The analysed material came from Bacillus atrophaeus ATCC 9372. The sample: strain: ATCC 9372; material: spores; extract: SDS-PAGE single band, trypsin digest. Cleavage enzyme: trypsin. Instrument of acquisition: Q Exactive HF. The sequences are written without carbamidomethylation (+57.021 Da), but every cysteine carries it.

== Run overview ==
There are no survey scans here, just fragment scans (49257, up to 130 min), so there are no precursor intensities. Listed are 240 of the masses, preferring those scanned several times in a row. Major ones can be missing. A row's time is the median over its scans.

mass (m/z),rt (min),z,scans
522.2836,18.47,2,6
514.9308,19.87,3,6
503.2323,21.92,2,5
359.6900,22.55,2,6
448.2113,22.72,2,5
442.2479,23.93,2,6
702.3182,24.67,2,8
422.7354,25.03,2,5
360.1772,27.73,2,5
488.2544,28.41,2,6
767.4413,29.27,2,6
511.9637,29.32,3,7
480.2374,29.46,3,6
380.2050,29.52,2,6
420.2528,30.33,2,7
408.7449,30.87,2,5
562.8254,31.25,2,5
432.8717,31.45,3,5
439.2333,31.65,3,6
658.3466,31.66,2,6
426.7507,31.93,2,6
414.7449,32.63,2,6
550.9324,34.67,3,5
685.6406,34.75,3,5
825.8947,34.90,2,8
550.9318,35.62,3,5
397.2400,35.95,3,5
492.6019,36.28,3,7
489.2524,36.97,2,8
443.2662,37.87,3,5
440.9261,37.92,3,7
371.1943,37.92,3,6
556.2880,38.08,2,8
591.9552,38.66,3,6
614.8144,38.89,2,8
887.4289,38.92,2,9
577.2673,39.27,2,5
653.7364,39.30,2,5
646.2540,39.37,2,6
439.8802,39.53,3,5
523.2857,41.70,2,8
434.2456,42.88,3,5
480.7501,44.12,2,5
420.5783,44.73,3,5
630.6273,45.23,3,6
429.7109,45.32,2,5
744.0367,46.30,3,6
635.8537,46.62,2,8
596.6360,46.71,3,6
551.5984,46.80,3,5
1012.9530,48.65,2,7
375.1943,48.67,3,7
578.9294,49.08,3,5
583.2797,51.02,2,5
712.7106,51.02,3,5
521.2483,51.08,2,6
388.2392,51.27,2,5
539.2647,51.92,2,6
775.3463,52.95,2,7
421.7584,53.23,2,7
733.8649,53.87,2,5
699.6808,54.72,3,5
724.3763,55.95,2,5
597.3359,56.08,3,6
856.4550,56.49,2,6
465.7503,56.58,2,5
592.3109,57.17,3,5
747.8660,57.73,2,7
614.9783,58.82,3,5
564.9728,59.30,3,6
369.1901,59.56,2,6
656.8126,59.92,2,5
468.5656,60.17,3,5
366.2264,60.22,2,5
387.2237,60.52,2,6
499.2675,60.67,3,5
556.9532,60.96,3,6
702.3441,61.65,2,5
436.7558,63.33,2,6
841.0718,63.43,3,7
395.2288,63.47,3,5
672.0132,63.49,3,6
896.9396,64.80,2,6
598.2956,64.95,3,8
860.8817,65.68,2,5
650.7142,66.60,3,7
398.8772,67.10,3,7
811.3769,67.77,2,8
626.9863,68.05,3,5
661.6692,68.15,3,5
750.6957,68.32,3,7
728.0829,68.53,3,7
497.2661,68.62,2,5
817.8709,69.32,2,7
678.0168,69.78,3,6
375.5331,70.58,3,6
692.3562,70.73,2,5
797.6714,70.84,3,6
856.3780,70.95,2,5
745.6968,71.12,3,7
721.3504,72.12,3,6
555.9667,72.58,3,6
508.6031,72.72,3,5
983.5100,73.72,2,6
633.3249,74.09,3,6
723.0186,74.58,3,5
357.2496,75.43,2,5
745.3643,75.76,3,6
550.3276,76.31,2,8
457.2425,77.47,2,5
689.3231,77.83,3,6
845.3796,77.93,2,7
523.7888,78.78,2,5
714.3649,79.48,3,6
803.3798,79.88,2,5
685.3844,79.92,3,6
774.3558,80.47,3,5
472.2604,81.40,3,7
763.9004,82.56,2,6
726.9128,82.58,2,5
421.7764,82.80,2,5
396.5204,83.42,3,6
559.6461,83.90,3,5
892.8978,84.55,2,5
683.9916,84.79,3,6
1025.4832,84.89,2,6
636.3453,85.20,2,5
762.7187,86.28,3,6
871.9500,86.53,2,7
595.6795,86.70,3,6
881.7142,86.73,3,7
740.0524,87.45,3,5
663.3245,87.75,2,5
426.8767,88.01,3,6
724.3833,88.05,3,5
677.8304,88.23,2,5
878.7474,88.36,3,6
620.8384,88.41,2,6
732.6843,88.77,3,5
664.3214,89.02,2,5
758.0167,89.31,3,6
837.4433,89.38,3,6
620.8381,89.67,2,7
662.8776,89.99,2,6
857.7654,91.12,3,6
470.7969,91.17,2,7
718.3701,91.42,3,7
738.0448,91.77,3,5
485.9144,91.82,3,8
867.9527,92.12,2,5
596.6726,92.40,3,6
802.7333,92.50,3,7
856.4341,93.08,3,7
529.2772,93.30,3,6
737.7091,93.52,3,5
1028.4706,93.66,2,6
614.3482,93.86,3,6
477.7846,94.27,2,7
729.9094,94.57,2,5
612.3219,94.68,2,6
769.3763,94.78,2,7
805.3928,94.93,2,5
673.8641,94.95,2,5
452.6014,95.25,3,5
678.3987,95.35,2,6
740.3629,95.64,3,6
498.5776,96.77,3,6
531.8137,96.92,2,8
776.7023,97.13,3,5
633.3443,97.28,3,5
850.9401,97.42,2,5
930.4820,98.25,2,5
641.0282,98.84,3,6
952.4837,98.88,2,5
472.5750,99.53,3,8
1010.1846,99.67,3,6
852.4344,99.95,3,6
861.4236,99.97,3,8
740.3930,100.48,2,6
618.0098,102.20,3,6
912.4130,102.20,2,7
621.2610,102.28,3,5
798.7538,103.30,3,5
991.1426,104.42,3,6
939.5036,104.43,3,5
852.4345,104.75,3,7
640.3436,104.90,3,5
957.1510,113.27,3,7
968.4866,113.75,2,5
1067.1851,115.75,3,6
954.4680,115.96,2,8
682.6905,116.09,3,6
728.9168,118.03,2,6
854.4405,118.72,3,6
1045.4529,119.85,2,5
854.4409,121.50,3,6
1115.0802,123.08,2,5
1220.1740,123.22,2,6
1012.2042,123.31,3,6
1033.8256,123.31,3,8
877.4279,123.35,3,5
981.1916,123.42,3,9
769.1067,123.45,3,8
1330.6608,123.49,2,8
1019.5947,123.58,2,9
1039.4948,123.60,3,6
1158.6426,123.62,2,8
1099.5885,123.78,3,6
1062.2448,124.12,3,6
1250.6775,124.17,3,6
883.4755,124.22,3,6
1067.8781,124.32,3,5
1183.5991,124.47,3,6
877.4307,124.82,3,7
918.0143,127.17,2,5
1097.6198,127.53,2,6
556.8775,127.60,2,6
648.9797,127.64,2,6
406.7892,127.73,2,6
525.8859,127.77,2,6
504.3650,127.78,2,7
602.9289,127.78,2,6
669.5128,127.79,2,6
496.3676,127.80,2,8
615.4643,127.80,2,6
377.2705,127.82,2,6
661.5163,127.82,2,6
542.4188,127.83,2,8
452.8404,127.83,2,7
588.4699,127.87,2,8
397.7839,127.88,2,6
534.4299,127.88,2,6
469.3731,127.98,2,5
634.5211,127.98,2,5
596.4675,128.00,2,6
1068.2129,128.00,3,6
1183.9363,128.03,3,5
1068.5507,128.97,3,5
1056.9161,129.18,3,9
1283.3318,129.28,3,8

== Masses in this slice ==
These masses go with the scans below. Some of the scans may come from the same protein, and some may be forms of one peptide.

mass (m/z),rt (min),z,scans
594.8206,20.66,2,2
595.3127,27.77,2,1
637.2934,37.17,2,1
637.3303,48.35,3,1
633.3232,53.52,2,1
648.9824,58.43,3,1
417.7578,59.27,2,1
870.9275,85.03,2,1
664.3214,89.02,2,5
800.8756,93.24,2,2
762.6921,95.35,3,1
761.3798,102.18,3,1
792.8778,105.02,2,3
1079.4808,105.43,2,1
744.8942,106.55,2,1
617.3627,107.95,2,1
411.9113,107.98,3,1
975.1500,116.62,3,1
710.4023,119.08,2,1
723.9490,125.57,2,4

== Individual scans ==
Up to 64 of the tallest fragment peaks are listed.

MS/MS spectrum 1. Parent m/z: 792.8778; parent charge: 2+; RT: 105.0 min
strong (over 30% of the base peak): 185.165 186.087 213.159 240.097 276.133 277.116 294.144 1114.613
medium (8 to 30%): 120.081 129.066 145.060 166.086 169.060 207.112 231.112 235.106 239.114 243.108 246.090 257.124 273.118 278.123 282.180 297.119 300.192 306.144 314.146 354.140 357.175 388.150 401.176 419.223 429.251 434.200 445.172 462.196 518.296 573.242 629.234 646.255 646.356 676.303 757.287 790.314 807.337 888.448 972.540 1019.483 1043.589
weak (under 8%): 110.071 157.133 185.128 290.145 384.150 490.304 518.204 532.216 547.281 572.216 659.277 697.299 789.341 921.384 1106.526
Explained peaks: y1 +F 166.09; y2 +Q 294.14; y6 697.30; b2 +LV 213.16; b3 +S 300.19; b5 +FA 518.30; b6 +Q 646.36; b8 +QN 888.45; b10 +MS 1106.53; y2-H2O 276.13; y2-NH3 277.12; y4-NH3 462.20; y8-H2O 921.38; b3-H2O 282.18; b4-H2O 429.25; a2 185.17; a5 490.30; internal SGQ 273.12; internal SFA 306.14; internal GQQ 314.15; internal SGQQ 401.18; internal SFAQ 434.20; imm. F 120.08
Sequence: LVSFAQQNMSGQQF
Certainty: 0.99
From: Small acid-soluble spore protein (Alpha-type SASP) (BATR1942_12520, A0ABM5M0D1)

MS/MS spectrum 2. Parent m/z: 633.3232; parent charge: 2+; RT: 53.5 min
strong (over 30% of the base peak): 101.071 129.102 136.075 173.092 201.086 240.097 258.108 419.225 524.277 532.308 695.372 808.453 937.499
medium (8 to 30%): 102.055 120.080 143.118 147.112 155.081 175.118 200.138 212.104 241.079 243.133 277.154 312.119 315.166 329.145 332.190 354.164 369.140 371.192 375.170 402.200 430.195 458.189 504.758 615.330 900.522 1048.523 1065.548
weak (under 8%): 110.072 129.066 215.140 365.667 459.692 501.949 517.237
Explained peaks: y1 +K 147.11; y3 +NA 332.19; y4 +S 419.23; y5 +L 532.31; y6 +Y 695.37; y7 +L 808.45; y8 +E 937.50; y9 +Q 1065.55; b2 +AE 201.09; b3 +Q 329.15; b4 +E 458.19; y1-H2O 129.10; y2-H2O 200.14; y3-NH3 315.17; y4-NH3 402.20; y9-NH3 1048.52; y9-H2O++ 524.28; b3-NH3 312.12; a2 173.09; a4 430.20; internal EL-CO 215.14; internal EQ-H2O 240.10; internal EL 243.13; internal EQ 258.11; internal LY 277.15; internal QEL 371.19; imm. Q 101.07; imm. E 102.06; imm. Y 136.08
Sequence: AEQELYLSNAK
Certainty: 0.99
From: ATP-dependent DNA helicase (BATR1942_00835, A0ABM5LTI3)

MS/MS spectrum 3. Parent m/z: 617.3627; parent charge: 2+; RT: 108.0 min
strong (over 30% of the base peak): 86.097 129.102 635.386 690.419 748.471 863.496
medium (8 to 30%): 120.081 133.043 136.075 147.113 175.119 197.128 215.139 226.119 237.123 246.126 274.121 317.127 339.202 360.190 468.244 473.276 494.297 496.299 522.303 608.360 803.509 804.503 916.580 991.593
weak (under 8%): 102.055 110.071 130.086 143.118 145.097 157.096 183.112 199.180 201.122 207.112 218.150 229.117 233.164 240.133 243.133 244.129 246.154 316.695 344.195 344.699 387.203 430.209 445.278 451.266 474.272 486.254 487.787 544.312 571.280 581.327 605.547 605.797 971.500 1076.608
Explained peaks: y1 +R 175.12; y3 +YL 451.27; y4 +A 522.30; y5 +L 635.39; y6 +I 748.47; y7 +D 863.50; y8 +K 991.59; y8++ 496.30; b2 +EI 243.13; b4 +KD 486.25; y8-NH3++ 487.79; b4-H2O 468.24; b5-H2O 581.33; a1 102.06; a2 215.14; precursor-H2O++ 608.36; internal DI-CO 201.12; internal DI 229.12; internal KD 244.13; imm. L/I 86.10; imm. Y 136.08
Sequence: EIKDILAYLR
Certainty: 0.99
From: ATP-dependent DNA helicase (BATR1942_00835, A0ABM5LTI3)

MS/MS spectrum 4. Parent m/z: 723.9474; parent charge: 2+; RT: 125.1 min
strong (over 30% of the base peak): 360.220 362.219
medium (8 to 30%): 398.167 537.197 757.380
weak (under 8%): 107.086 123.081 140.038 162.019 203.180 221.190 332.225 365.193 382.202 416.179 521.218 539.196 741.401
Explained peaks: nothing assigned
Sequence: unassigned

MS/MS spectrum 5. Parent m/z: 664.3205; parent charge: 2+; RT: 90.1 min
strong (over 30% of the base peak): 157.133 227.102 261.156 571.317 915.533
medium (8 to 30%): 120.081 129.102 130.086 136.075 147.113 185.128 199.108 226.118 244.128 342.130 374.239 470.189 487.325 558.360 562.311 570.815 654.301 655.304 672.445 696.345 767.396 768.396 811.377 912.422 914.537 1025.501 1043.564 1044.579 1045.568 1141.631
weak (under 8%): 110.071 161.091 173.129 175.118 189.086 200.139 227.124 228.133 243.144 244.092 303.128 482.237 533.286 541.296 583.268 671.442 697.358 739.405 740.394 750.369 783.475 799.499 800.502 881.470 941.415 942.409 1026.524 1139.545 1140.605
Explained peaks: y1 +R 175.12; y5 533.29; y6 +Y 696.35; y7 +D 811.38; y8 +T 912.42; y9 +L 1025.50; y10 +N 1139.55; b2 +TS 189.09; b3 +N 303.13; a2 161.09; precursor-H2O++ 655.30; imm. Y 136.08
Sequence: TSNLTDYMLGGR
Certainty: 0.90
From: Sodium/proline symporter (BATR1942_20250, A0ABN3ZG31)
Likely co-fragmented peptide: ALPEDQLALINK (2+), giving y1 147.11; b2 185.13; y2 261.16; y3 374.24; y4 487.33; y5 558.36; y6 671.44; y7 799.50; y9 1043.56

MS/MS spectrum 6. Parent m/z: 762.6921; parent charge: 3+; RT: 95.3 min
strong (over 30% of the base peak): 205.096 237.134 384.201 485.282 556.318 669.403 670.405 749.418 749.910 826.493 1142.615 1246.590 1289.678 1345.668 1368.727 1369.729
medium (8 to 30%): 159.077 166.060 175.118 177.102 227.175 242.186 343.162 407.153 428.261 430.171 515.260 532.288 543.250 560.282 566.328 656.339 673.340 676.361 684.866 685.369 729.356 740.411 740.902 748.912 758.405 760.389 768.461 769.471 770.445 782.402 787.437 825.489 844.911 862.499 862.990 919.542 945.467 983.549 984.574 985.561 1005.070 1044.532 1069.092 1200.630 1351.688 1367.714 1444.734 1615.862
Explained peaks: y4 566.33; y6 +TD 782.40; y7 +Y 945.47; y8 +V 1044.53; y10 +SD 1246.59; y11 +V 1345.67; y11++ 673.34; y12 +V 1444.73; b2 +SA 159.08
Sequence: SAGGYYDQVVSDVYTDYQKK
Certainty: 0.90
From: ATP-dependent DNA helicase (BATR1942_00835, A0ABM5LTI3)
Likely co-fragmented peptide: FGAGNILLKPASEGTGVIAGGPVR (3+), giving y1 175.12; b2 205.10; y4 428.26; y5 485.28; y6 556.32; b6 560.28; y7 669.40; y9 825.49

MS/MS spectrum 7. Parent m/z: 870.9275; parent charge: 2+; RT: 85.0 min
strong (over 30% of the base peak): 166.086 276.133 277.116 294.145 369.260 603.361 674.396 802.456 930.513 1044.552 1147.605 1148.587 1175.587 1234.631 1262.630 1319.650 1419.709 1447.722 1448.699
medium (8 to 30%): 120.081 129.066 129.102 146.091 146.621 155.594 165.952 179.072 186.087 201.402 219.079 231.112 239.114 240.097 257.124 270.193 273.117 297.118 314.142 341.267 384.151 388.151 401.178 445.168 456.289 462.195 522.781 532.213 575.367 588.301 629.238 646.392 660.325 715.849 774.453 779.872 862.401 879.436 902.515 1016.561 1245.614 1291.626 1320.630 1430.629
Compared with scan 1, this peptide measures about 156.10 Da heavier. Shared peaks include scan 1's y1 and y2. Shifted by that mass: scan 1's b2 to 369.26 (b3 here), b3 to 456.29 (b4 here), b5 to 674.40 (b6 here), b6 to 802.46 (b7 here), b8 to 1044.55 (b9 here).
Explained peaks: y1 +F 166.09; y2 +Q 294.15; b2 +RL 270.19; b3 +V 369.26; b4 +S 456.29; b5 +F 603.36; b6 +A 674.40; b7 +Q 802.46; b8 +Q 930.51; b9 +N 1044.55; b9++ 522.78; b10 +M 1175.59; b10++ 588.30; b11 +S 1262.63; b12 +G 1319.65; b12++ 660.33; b13 +Q 1447.72; y2-H2O 276.13; y2-NH3 277.12; y4-NH3 462.20; b11-NH3 1245.61; b13-NH3++ 715.85; b14-NH3++ 779.87; a3 341.27; a5 575.37; a8 902.52; a9 1016.56; a10 1147.61; a11 1234.63; a13 1419.71; precursor-NH3++ 862.40; internal GQ 186.09; internal MS 219.08; internal QQ 257.12; internal SGQ 273.12; internal GQQ 314.14; internal SGQQ 401.18; imm. F 120.08
Sequence: RLVSFAQQNMSGQQF
Certainty: 0.99
From: Small acid-soluble spore protein (Alpha-type SASP) (BATR1942_12520, A0ABM5M0D1)

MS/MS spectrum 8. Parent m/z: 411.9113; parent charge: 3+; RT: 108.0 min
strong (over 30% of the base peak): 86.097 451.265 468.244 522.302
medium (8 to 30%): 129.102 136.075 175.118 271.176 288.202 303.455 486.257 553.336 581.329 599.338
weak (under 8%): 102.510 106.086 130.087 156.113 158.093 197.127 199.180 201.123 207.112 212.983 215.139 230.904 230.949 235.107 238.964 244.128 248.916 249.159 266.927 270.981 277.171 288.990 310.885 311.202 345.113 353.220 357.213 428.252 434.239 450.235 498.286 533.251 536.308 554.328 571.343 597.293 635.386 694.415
The same neutral mass as scan 3, in a different charge state and at about the same time. The peaks in common include scan 3's b4, y1, y3, y4 and y5.
Explained peaks: y1 +R 175.12; y2 +L 288.20; y3 +Y 451.27; y4 +A 522.30; y5 +L 635.39; b4 486.26; b5 +I 599.34; y1-NH3 158.09; y2-NH3 271.18; y3-NH3 434.24; b3-H2O 353.22; b4-H2O 468.24; b5-H2O 581.33; b6-H2O 694.42; a2 215.14; a5 571.34; internal AY-CO 207.11; internal AY 235.11; internal KD 244.13; internal IKD 357.21; imm. L/I 86.10; imm. Y 136.08
Sequence: EIKDILAYLR
Certainty: 0.99
From: ATP-dependent DNA helicase (BATR1942_00835, A0ABM5LTI3)

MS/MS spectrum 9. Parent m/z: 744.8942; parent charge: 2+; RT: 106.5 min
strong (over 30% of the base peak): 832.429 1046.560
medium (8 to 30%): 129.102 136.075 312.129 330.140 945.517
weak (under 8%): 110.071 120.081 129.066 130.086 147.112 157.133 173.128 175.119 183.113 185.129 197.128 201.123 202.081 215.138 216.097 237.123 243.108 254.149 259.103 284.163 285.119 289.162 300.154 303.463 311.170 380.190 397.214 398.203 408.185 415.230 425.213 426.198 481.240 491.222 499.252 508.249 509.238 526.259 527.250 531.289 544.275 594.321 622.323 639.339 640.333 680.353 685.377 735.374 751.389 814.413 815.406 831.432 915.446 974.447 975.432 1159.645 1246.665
Explained peaks: y1 +R 175.12; y2 +N 289.16; y4 +LE 531.29; y6 +GF 735.37; y7 +P 832.43; y8 +I 945.52; y9 +T 1046.56; y10 +I 1159.65; y11 +S 1246.67; b2 +AG 129.07; b3 +N 243.11; b4 +S 330.14; b6 +IT 544.28; y7-H2O 814.41; y7-NH3 815.41; b4-H2O 312.13; b5-H2O 425.21; b5-NH3 426.20; b6-H2O 526.26; b6-NH3 527.25; b7-H2O 639.34; b7-NH3 640.33; internal SI-CO 173.13; internal SI-H2O 183.11; internal IT-H2O 197.13; internal SI 201.12; internal NS 202.08; internal IT 215.14; internal GNS 259.10; internal IPGF 415.23; imm. F 120.08
Sequence: AGNSITIPGFLENR
Certainty: 0.99
From: Sodium/proline symporter (BATR1942_20250, A0ABN3ZG31)

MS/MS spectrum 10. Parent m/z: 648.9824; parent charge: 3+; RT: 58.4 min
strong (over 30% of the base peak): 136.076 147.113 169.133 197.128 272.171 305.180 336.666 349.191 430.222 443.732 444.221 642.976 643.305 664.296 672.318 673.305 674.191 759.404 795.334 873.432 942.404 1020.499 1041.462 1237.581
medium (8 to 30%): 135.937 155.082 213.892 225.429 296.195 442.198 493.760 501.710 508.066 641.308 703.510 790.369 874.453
Explained peaks: y1 +K 147.11; y3 +AM 349.19; y6 +AED 664.30; y7 +M 795.33; y8 +F 942.40; y9 +V 1041.46; y11 +PV 1237.58; y16++ 873.43; b9-H2O++ 443.73; b9-NH3++ 444.22; b10-NH3++ 493.76; b15-NH3++ 790.37; precursor-H2O+++ 642.98; precursor-NH3+++ 643.31; internal PV-CO 169.13; internal PV 197.13; internal PVV 296.20
Sequence: QAGEGKHPVVFMAEDAMK
Certainty: 0.90
From: Hydrolase (BATR1942_05040, A0ABN3ZAX2)

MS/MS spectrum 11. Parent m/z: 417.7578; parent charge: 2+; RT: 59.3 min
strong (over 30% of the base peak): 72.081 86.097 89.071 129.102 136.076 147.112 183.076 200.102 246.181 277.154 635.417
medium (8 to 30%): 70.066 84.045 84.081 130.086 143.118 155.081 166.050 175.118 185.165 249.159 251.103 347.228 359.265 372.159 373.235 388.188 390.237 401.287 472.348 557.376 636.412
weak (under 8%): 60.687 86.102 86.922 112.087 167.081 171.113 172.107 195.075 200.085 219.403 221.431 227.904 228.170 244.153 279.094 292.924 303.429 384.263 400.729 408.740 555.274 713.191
Explained peaks: y1 +K 147.11; y2 +V 246.18; y3 +L 359.27; y4 +L 472.35; y5 +Y 635.42; b2 +AQ 200.10; y1-H2O 129.10; y1-NH3 130.09; y2-H2O 228.17; b2-NH3 183.08; a2 172.11; internal YL-CO 249.16; internal YL 277.15; internal YLL 390.24; imm. V 72.08; imm. Q-NH3 84.05; imm. K-NH3 84.08; imm. L/I 86.10; imm. Y 136.08
Sequence: AQYLLVK
Certainty: 0.99
From: ATP-dependent DNA helicase (BATR1942_00835, A0ABM5LTI3)

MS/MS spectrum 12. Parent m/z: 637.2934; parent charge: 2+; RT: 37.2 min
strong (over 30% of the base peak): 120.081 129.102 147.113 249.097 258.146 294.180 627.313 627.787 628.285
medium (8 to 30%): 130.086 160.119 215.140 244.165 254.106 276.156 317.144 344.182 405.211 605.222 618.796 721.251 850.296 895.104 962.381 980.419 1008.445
Explained peaks: y1 +K 147.11; y2 +F 294.18; y9 1008.45; b9 980.42; y1-H2O 129.10; y1-NH3 130.09; b2-NH3 249.10; b6-H2O 721.25; b8-NH3 850.30; b9-H2O 962.38; precursor-H2O++ 628.29; imm. F 120.08
Sequence: QHNEDDAGIFK
Certainty: 0.90
From: Phosphorylated protein phosphatase (BATR1942_05675, A0ABN3Z7X7)

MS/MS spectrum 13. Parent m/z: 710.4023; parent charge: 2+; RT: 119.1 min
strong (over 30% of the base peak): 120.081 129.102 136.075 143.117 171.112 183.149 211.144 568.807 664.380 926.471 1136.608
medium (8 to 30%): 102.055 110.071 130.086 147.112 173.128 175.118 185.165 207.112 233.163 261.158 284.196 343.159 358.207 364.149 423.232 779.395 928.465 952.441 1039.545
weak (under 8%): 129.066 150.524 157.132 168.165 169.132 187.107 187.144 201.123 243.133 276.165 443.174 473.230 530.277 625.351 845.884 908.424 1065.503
Explained peaks: y1 +R 175.12; y2 +T 276.17; y3 +F 423.23; y5 +QI 664.38; y6 +D 779.40; y7 +F 926.47; y8 +I 1039.55; y9 +P 1136.61; y9++ 568.81; y10++ +L 625.35; b2 +AV 171.11; b3 +L 284.20; a2 143.12; internal LP-CO 183.15; internal LP 211.14; internal IF-CO 233.16; internal IF 261.16; imm. F 120.08
Sequence: AVLPIFDQIFTR
Certainty: 0.99
From: DNA mismatch repair protein MutS (mutS, A0ABM5LWM2)

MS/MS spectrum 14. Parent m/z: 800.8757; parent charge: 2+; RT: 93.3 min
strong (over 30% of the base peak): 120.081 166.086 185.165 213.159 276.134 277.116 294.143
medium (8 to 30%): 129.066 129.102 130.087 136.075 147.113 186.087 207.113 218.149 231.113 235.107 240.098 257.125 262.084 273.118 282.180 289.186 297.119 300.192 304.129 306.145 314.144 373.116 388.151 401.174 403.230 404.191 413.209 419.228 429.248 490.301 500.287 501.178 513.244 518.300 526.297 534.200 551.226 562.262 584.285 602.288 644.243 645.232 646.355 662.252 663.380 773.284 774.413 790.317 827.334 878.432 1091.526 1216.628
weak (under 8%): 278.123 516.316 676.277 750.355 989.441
Compared with scan 1, the neutral mass is about 16.00 Da heavier. Recurring here: that scan's b2, b3, b5, b6, y1 and y2.
Explained peaks: y1 +F 166.09; y2 +Q 294.14; y7 827.33; b2 +LV 213.16; b3 +S 300.19; b5 +FA 518.30; b6 +Q 646.36; b7 +Q 774.41; y2-H2O 276.13; y2-NH3 277.12; y3-H2O 404.19; b3-H2O 282.18; b4-H2O 429.25; b5-H2O 500.29; a2 185.17; a5 490.30; internal SGQ 273.12; internal SFA 306.15; internal GQQ 314.14; internal SGQQ 401.17; imm. F 120.08
Sequence: LVSFAQQNM(ox)SGQQF
Certainty: 0.99
From: Small acid-soluble spore protein (Alpha-type SASP) (BATR1942_12520, A0ABM5M0D1)

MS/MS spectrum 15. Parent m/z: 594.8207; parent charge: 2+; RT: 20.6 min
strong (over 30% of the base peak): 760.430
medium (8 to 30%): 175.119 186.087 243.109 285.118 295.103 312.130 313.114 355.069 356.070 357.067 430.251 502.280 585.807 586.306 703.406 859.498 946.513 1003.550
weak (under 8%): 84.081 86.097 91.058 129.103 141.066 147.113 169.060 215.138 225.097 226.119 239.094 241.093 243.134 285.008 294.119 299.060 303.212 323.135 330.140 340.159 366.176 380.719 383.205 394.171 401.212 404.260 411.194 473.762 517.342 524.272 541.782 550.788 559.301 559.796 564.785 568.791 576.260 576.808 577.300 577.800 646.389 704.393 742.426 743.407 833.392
Explained peaks: y1 +R 175.12; y2 +K 303.21; y3 +T 404.26; y4 +I 517.34; y5 +E 646.39; y6 +G 703.41; y7 +G 760.43; y7++ 380.72; y8 +V 859.50; y8++ 430.25; y10 +GS 1003.55; y10++ 502.28; y11++ +N 559.30; b2 +AN 186.09; b3 +G 243.11; b4 +S 330.14; y7-H2O 742.43; y7-NH3 743.41; y11-NH3++ 550.79; b2-NH3 169.06; b3-H2O 225.10; b4-H2O 312.13; b4-NH3 313.11; b5-H2O 411.19; precursor-H2O++ 585.81; precursor-NH3++ 586.31; internal IT 215.14; internal EI 243.13; imm. K-NH3 84.08; imm. L/I 86.10
Sequence: ANGSVGGEITKR
Certainty: 0.99
From: Small acid-soluble spore protein (Alpha-type SASP) (BATR1942_12520, A0ABM5M0D1)

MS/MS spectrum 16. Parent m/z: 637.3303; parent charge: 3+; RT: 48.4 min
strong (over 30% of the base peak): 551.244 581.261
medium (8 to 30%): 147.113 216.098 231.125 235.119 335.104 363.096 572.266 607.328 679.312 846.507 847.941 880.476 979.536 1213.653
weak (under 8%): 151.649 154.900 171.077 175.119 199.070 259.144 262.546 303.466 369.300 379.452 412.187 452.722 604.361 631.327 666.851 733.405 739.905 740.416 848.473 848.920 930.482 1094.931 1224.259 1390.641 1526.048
Explained peaks: y1 +K 147.11; y6 604.36; y7 +E 733.41; y8 +F 880.48; y9 +V 979.54; y11 +PH 1213.65; y11++ 607.33; y13++ +KH 739.91; y15++ +TD 847.94; b2 +TN 216.10; y12-H2O++ 666.85; b2-NH3 199.07; b6-H2O 679.31; precursor-H2O+++ 631.33
Sequence: TNTDKHPHVFEGISSLK
Certainty: 0.99
From: Hydrolase (BATR1942_05040, A0ABN3ZAX2)

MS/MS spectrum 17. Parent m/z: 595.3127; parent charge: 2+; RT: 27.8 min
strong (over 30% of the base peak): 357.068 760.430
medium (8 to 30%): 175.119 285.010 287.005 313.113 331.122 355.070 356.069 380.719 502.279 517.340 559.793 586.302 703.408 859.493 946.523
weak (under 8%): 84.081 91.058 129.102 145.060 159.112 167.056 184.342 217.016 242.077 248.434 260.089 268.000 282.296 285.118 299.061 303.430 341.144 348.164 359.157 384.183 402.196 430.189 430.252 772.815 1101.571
Against scan 15, this peptide measures about 0.98 Da heavier. Shared peaks include that scan's y1, y4, y6, y7, y7++, y8, y8++ and y10++. Moved by the same mass, divided by the ion's charge: that scan's b4 to 331.12, y11++ to 559.79.
Explained peaks: y1 +R 175.12; y4 +ITK 517.34; y6 +GE 703.41; y7 +G 760.43; y7++ 380.72; y8 +V 859.49; y8++ 430.25; y9 +S 946.52; y10++ +G 502.28; y11++ +N(deam) 559.79; b4 331.12; b5 +V 430.19; y11-NH3 1101.57; b4-H2O 313.11; a5 402.20; precursor-H2O++ 586.30; internal GS 145.06; internal N(deam)GS-H2O 242.08; internal N(deam)GS 260.09; internal N(deam)GSV 359.16; imm. K-NH3 84.08
Sequence: AN(deam)GSVGGEITKR
Certainty: 0.99
From: Small acid-soluble spore protein (Alpha-type SASP) (BATR1942_12520, A0ABM5M0D1)

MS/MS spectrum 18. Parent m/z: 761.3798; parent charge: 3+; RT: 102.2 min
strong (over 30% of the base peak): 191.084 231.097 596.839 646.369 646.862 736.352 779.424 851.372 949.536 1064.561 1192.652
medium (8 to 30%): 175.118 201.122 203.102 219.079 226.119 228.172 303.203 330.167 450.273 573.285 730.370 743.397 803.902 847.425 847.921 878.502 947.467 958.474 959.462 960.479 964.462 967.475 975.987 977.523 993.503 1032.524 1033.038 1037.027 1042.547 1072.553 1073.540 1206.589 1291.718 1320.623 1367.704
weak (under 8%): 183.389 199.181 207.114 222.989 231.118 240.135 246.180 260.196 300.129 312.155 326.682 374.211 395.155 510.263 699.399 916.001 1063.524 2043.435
Explained peaks: y4 510.26; y6 +PE 736.35; y7 +D 851.37; y8 +I 964.46; y10 +EL 1206.59; y11 +N 1320.62; y14++ +SAK 803.90; y15++ +S 847.43; y17++ +SI 947.47; y18++ +G 975.99; y19++ +L 1032.52; b2 +SM 219.08; y2-NH3 201.12; y18-NH3++ 967.48; a2 191.08; y15++ isotope 847.92
Sequence: SMLGSISSAKNELIDPEEYAK
Certainty: 0.99
From: ATP-dependent DNA helicase (BATR1942_00835, A0ABM5LTI3)

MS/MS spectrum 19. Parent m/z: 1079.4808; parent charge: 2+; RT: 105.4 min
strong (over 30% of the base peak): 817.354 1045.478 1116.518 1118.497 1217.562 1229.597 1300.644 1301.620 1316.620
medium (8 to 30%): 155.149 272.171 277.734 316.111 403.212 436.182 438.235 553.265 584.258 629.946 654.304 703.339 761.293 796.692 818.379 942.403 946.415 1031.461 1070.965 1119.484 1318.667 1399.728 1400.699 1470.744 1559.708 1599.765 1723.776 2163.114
Compared with scan 6, this peptide measures about 128.11 Da lighter. Shifted by that mass: that scan's y6 to 654.30 (y5 here), y7 to 817.35 (y6 here), y10 to 1118.50 (y9 here), y11 to 1217.56 (y10 here), y12 to 1316.62 (y11 here).
Explained peaks: y3 +YQK 438.24; y4 +D 553.27; y5 +T 654.30; y6 +Y 817.35; y8 +DV 1031.46; y9 +S 1118.50; y10 +V 1217.56; y11 +V 1316.62; y13 +DQ 1559.71; b5 436.18; precursor-NH3++ 1070.97
Sequence: SAGGYYDQVVSDVYTDYQK
Certainty: 0.99
From: ATP-dependent DNA helicase (BATR1942_00835, A0ABM5LTI3)

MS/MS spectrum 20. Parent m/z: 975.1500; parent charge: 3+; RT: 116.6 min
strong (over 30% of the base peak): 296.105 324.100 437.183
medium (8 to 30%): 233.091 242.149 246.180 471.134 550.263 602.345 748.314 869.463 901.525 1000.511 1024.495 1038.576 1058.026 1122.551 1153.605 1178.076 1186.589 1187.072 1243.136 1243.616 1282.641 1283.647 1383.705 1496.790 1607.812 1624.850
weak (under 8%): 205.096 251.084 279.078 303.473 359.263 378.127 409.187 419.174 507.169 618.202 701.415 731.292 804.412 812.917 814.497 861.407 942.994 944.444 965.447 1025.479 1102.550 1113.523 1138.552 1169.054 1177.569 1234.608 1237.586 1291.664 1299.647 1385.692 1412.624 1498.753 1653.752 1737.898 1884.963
Explained peaks: y2 +VK 246.18; y3 +L 359.26; y5 +NE 602.35; y6 +V 701.42; y7 +L 814.50; y8 +S 901.53; y9 +H 1038.58; y10 +D 1153.61; y11 +E 1282.64; y12 +T 1383.71; y13 +L 1496.79; y14 +Q 1624.85; y14++ 812.92; y15 +I 1737.90; y15++ 869.46; y16 +F 1884.96; y16++ 942.99; y17++ +D 1000.51; y18++ +D 1058.03; y19++ +E 1122.55; y20++ +Q 1186.59; y21++ +L 1243.14; y22++ +L 1299.65; b2 +CY 324.10; b3 +L 437.18; b4 +L 550.26; y14-NH3 1607.81; y14-NH3++ 804.41; y19-H2O++ 1113.52; y20-H2O++ 1177.57; y20-NH3++ 1178.08; y21-NH3++ 1234.61; b3-H2O 419.17; a2 296.11; a3 409.19; internal LQ 242.15; internal DDF 378.13; internal EDDF 507.17; y11 isotope 1283.65
Sequence: CYLLQEDDFIQLTEDHSLVNELVK at M+2
Certainty: 0.98
From: Phosphorylated protein phosphatase (BATR1942_05675, A0ABN3Z7X7)

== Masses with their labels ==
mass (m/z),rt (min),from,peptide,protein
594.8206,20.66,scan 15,ANGSVGGEITKR,Small acid-soluble spore protein (Alpha-type SASP) (A0ABM5M0D1)
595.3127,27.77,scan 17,AN(deam)GSVGGEITKR,Small acid-soluble spore protein (Alpha-type SASP) (A0ABM5M0D1)
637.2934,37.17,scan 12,QHNEDDAGIFK,Phosphorylated protein phosphatase (A0ABN3Z7X7)
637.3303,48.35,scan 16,TNTDKHPHVFEGISSLK,Hydrolase (A0ABN3ZAX2)
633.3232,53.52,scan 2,AEQELYLSNAK,ATP-dependent DNA helicase (A0ABM5LTI3)
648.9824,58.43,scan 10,QAGEGKHPVVFMAEDAMK,Hydrolase (A0ABN3ZAX2)
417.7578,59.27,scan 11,AQYLLVK,ATP-dependent DNA helicase (A0ABM5LTI3)
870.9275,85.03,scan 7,RLVSFAQQNMSGQQF,Small acid-soluble spore protein (Alpha-type SASP) (A0ABM5M0D1)
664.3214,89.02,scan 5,TSNLTDYMLGGR,Sodium/proline symporter (A0ABN3ZG31)
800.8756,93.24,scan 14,LVSFAQQNM(ox)SGQQF,Small acid-soluble spore protein (Alpha-type SASP) (A0ABM5M0D1)
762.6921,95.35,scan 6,SAGGYYDQVVSDVYTDYQKK,ATP-dependent DNA helicase (A0ABM5LTI3)
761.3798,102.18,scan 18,SMLGSISSAKNELIDPEEYAK,ATP-dependent DNA helicase (A0ABM5LTI3)
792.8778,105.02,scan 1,LVSFAQQNMSGQQF,Small acid-soluble spore protein (Alpha-type SASP) (A0ABM5M0D1)
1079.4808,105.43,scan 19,SAGGYYDQVVSDVYTDYQK,ATP-dependent DNA helicase (A0ABM5LTI3)
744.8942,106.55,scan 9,AGNSITIPGFLENR,Sodium/proline symporter (A0ABN3ZG31)
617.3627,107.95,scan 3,EIKDILAYLR,ATP-dependent DNA helicase (A0ABM5LTI3)
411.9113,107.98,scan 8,EIKDILAYLR,ATP-dependent DNA helicase (A0ABM5LTI3)
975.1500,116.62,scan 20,CYLLQEDDFIQLTEDHSLVNELVK at M+2,Phosphorylated protein phosphatase (A0ABN3Z7X7)
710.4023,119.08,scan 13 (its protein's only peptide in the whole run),AVLPIFDQIFTR,mutS (rests on one peptide)
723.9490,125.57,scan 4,unlabelled,-

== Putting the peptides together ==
- Scans 1, 7, 14, 15 and 17: 3 peptides of Small acid-soluble spore protein (Alpha-type SASP) (BATR1942_12520, A0ABM5M0D1). These scans cover residues 46-71 of its 71 residues.
- Scans 2, 3, 6, 8, 11, 18 and 19: 6 peptides of ATP-dependent DNA helicase (BATR1942_00835, A0ABM5LTI3). These scans cover residues 143-183, 231-237, 391-400 and 612-622 of its 739 residues.
- Scans 5 and 9: 2 peptides of Sodium/proline symporter (BATR1942_20250, A0ABN3ZG31). These scans cover residues 50-61 and 125-138 of its 471 residues.
- Scans 10 and 16: 2 peptides of Hydrolase (BATR1942_05040, A0ABN3ZAX2). These scans cover residues 93-127 of its 257 residues.
- Scans 12 and 20: 2 peptides of Phosphorylated protein phosphatase (BATR1942_05675, A0ABN3Z7X7). These scans cover residues 16-26 and 126-149 of its 256 residues.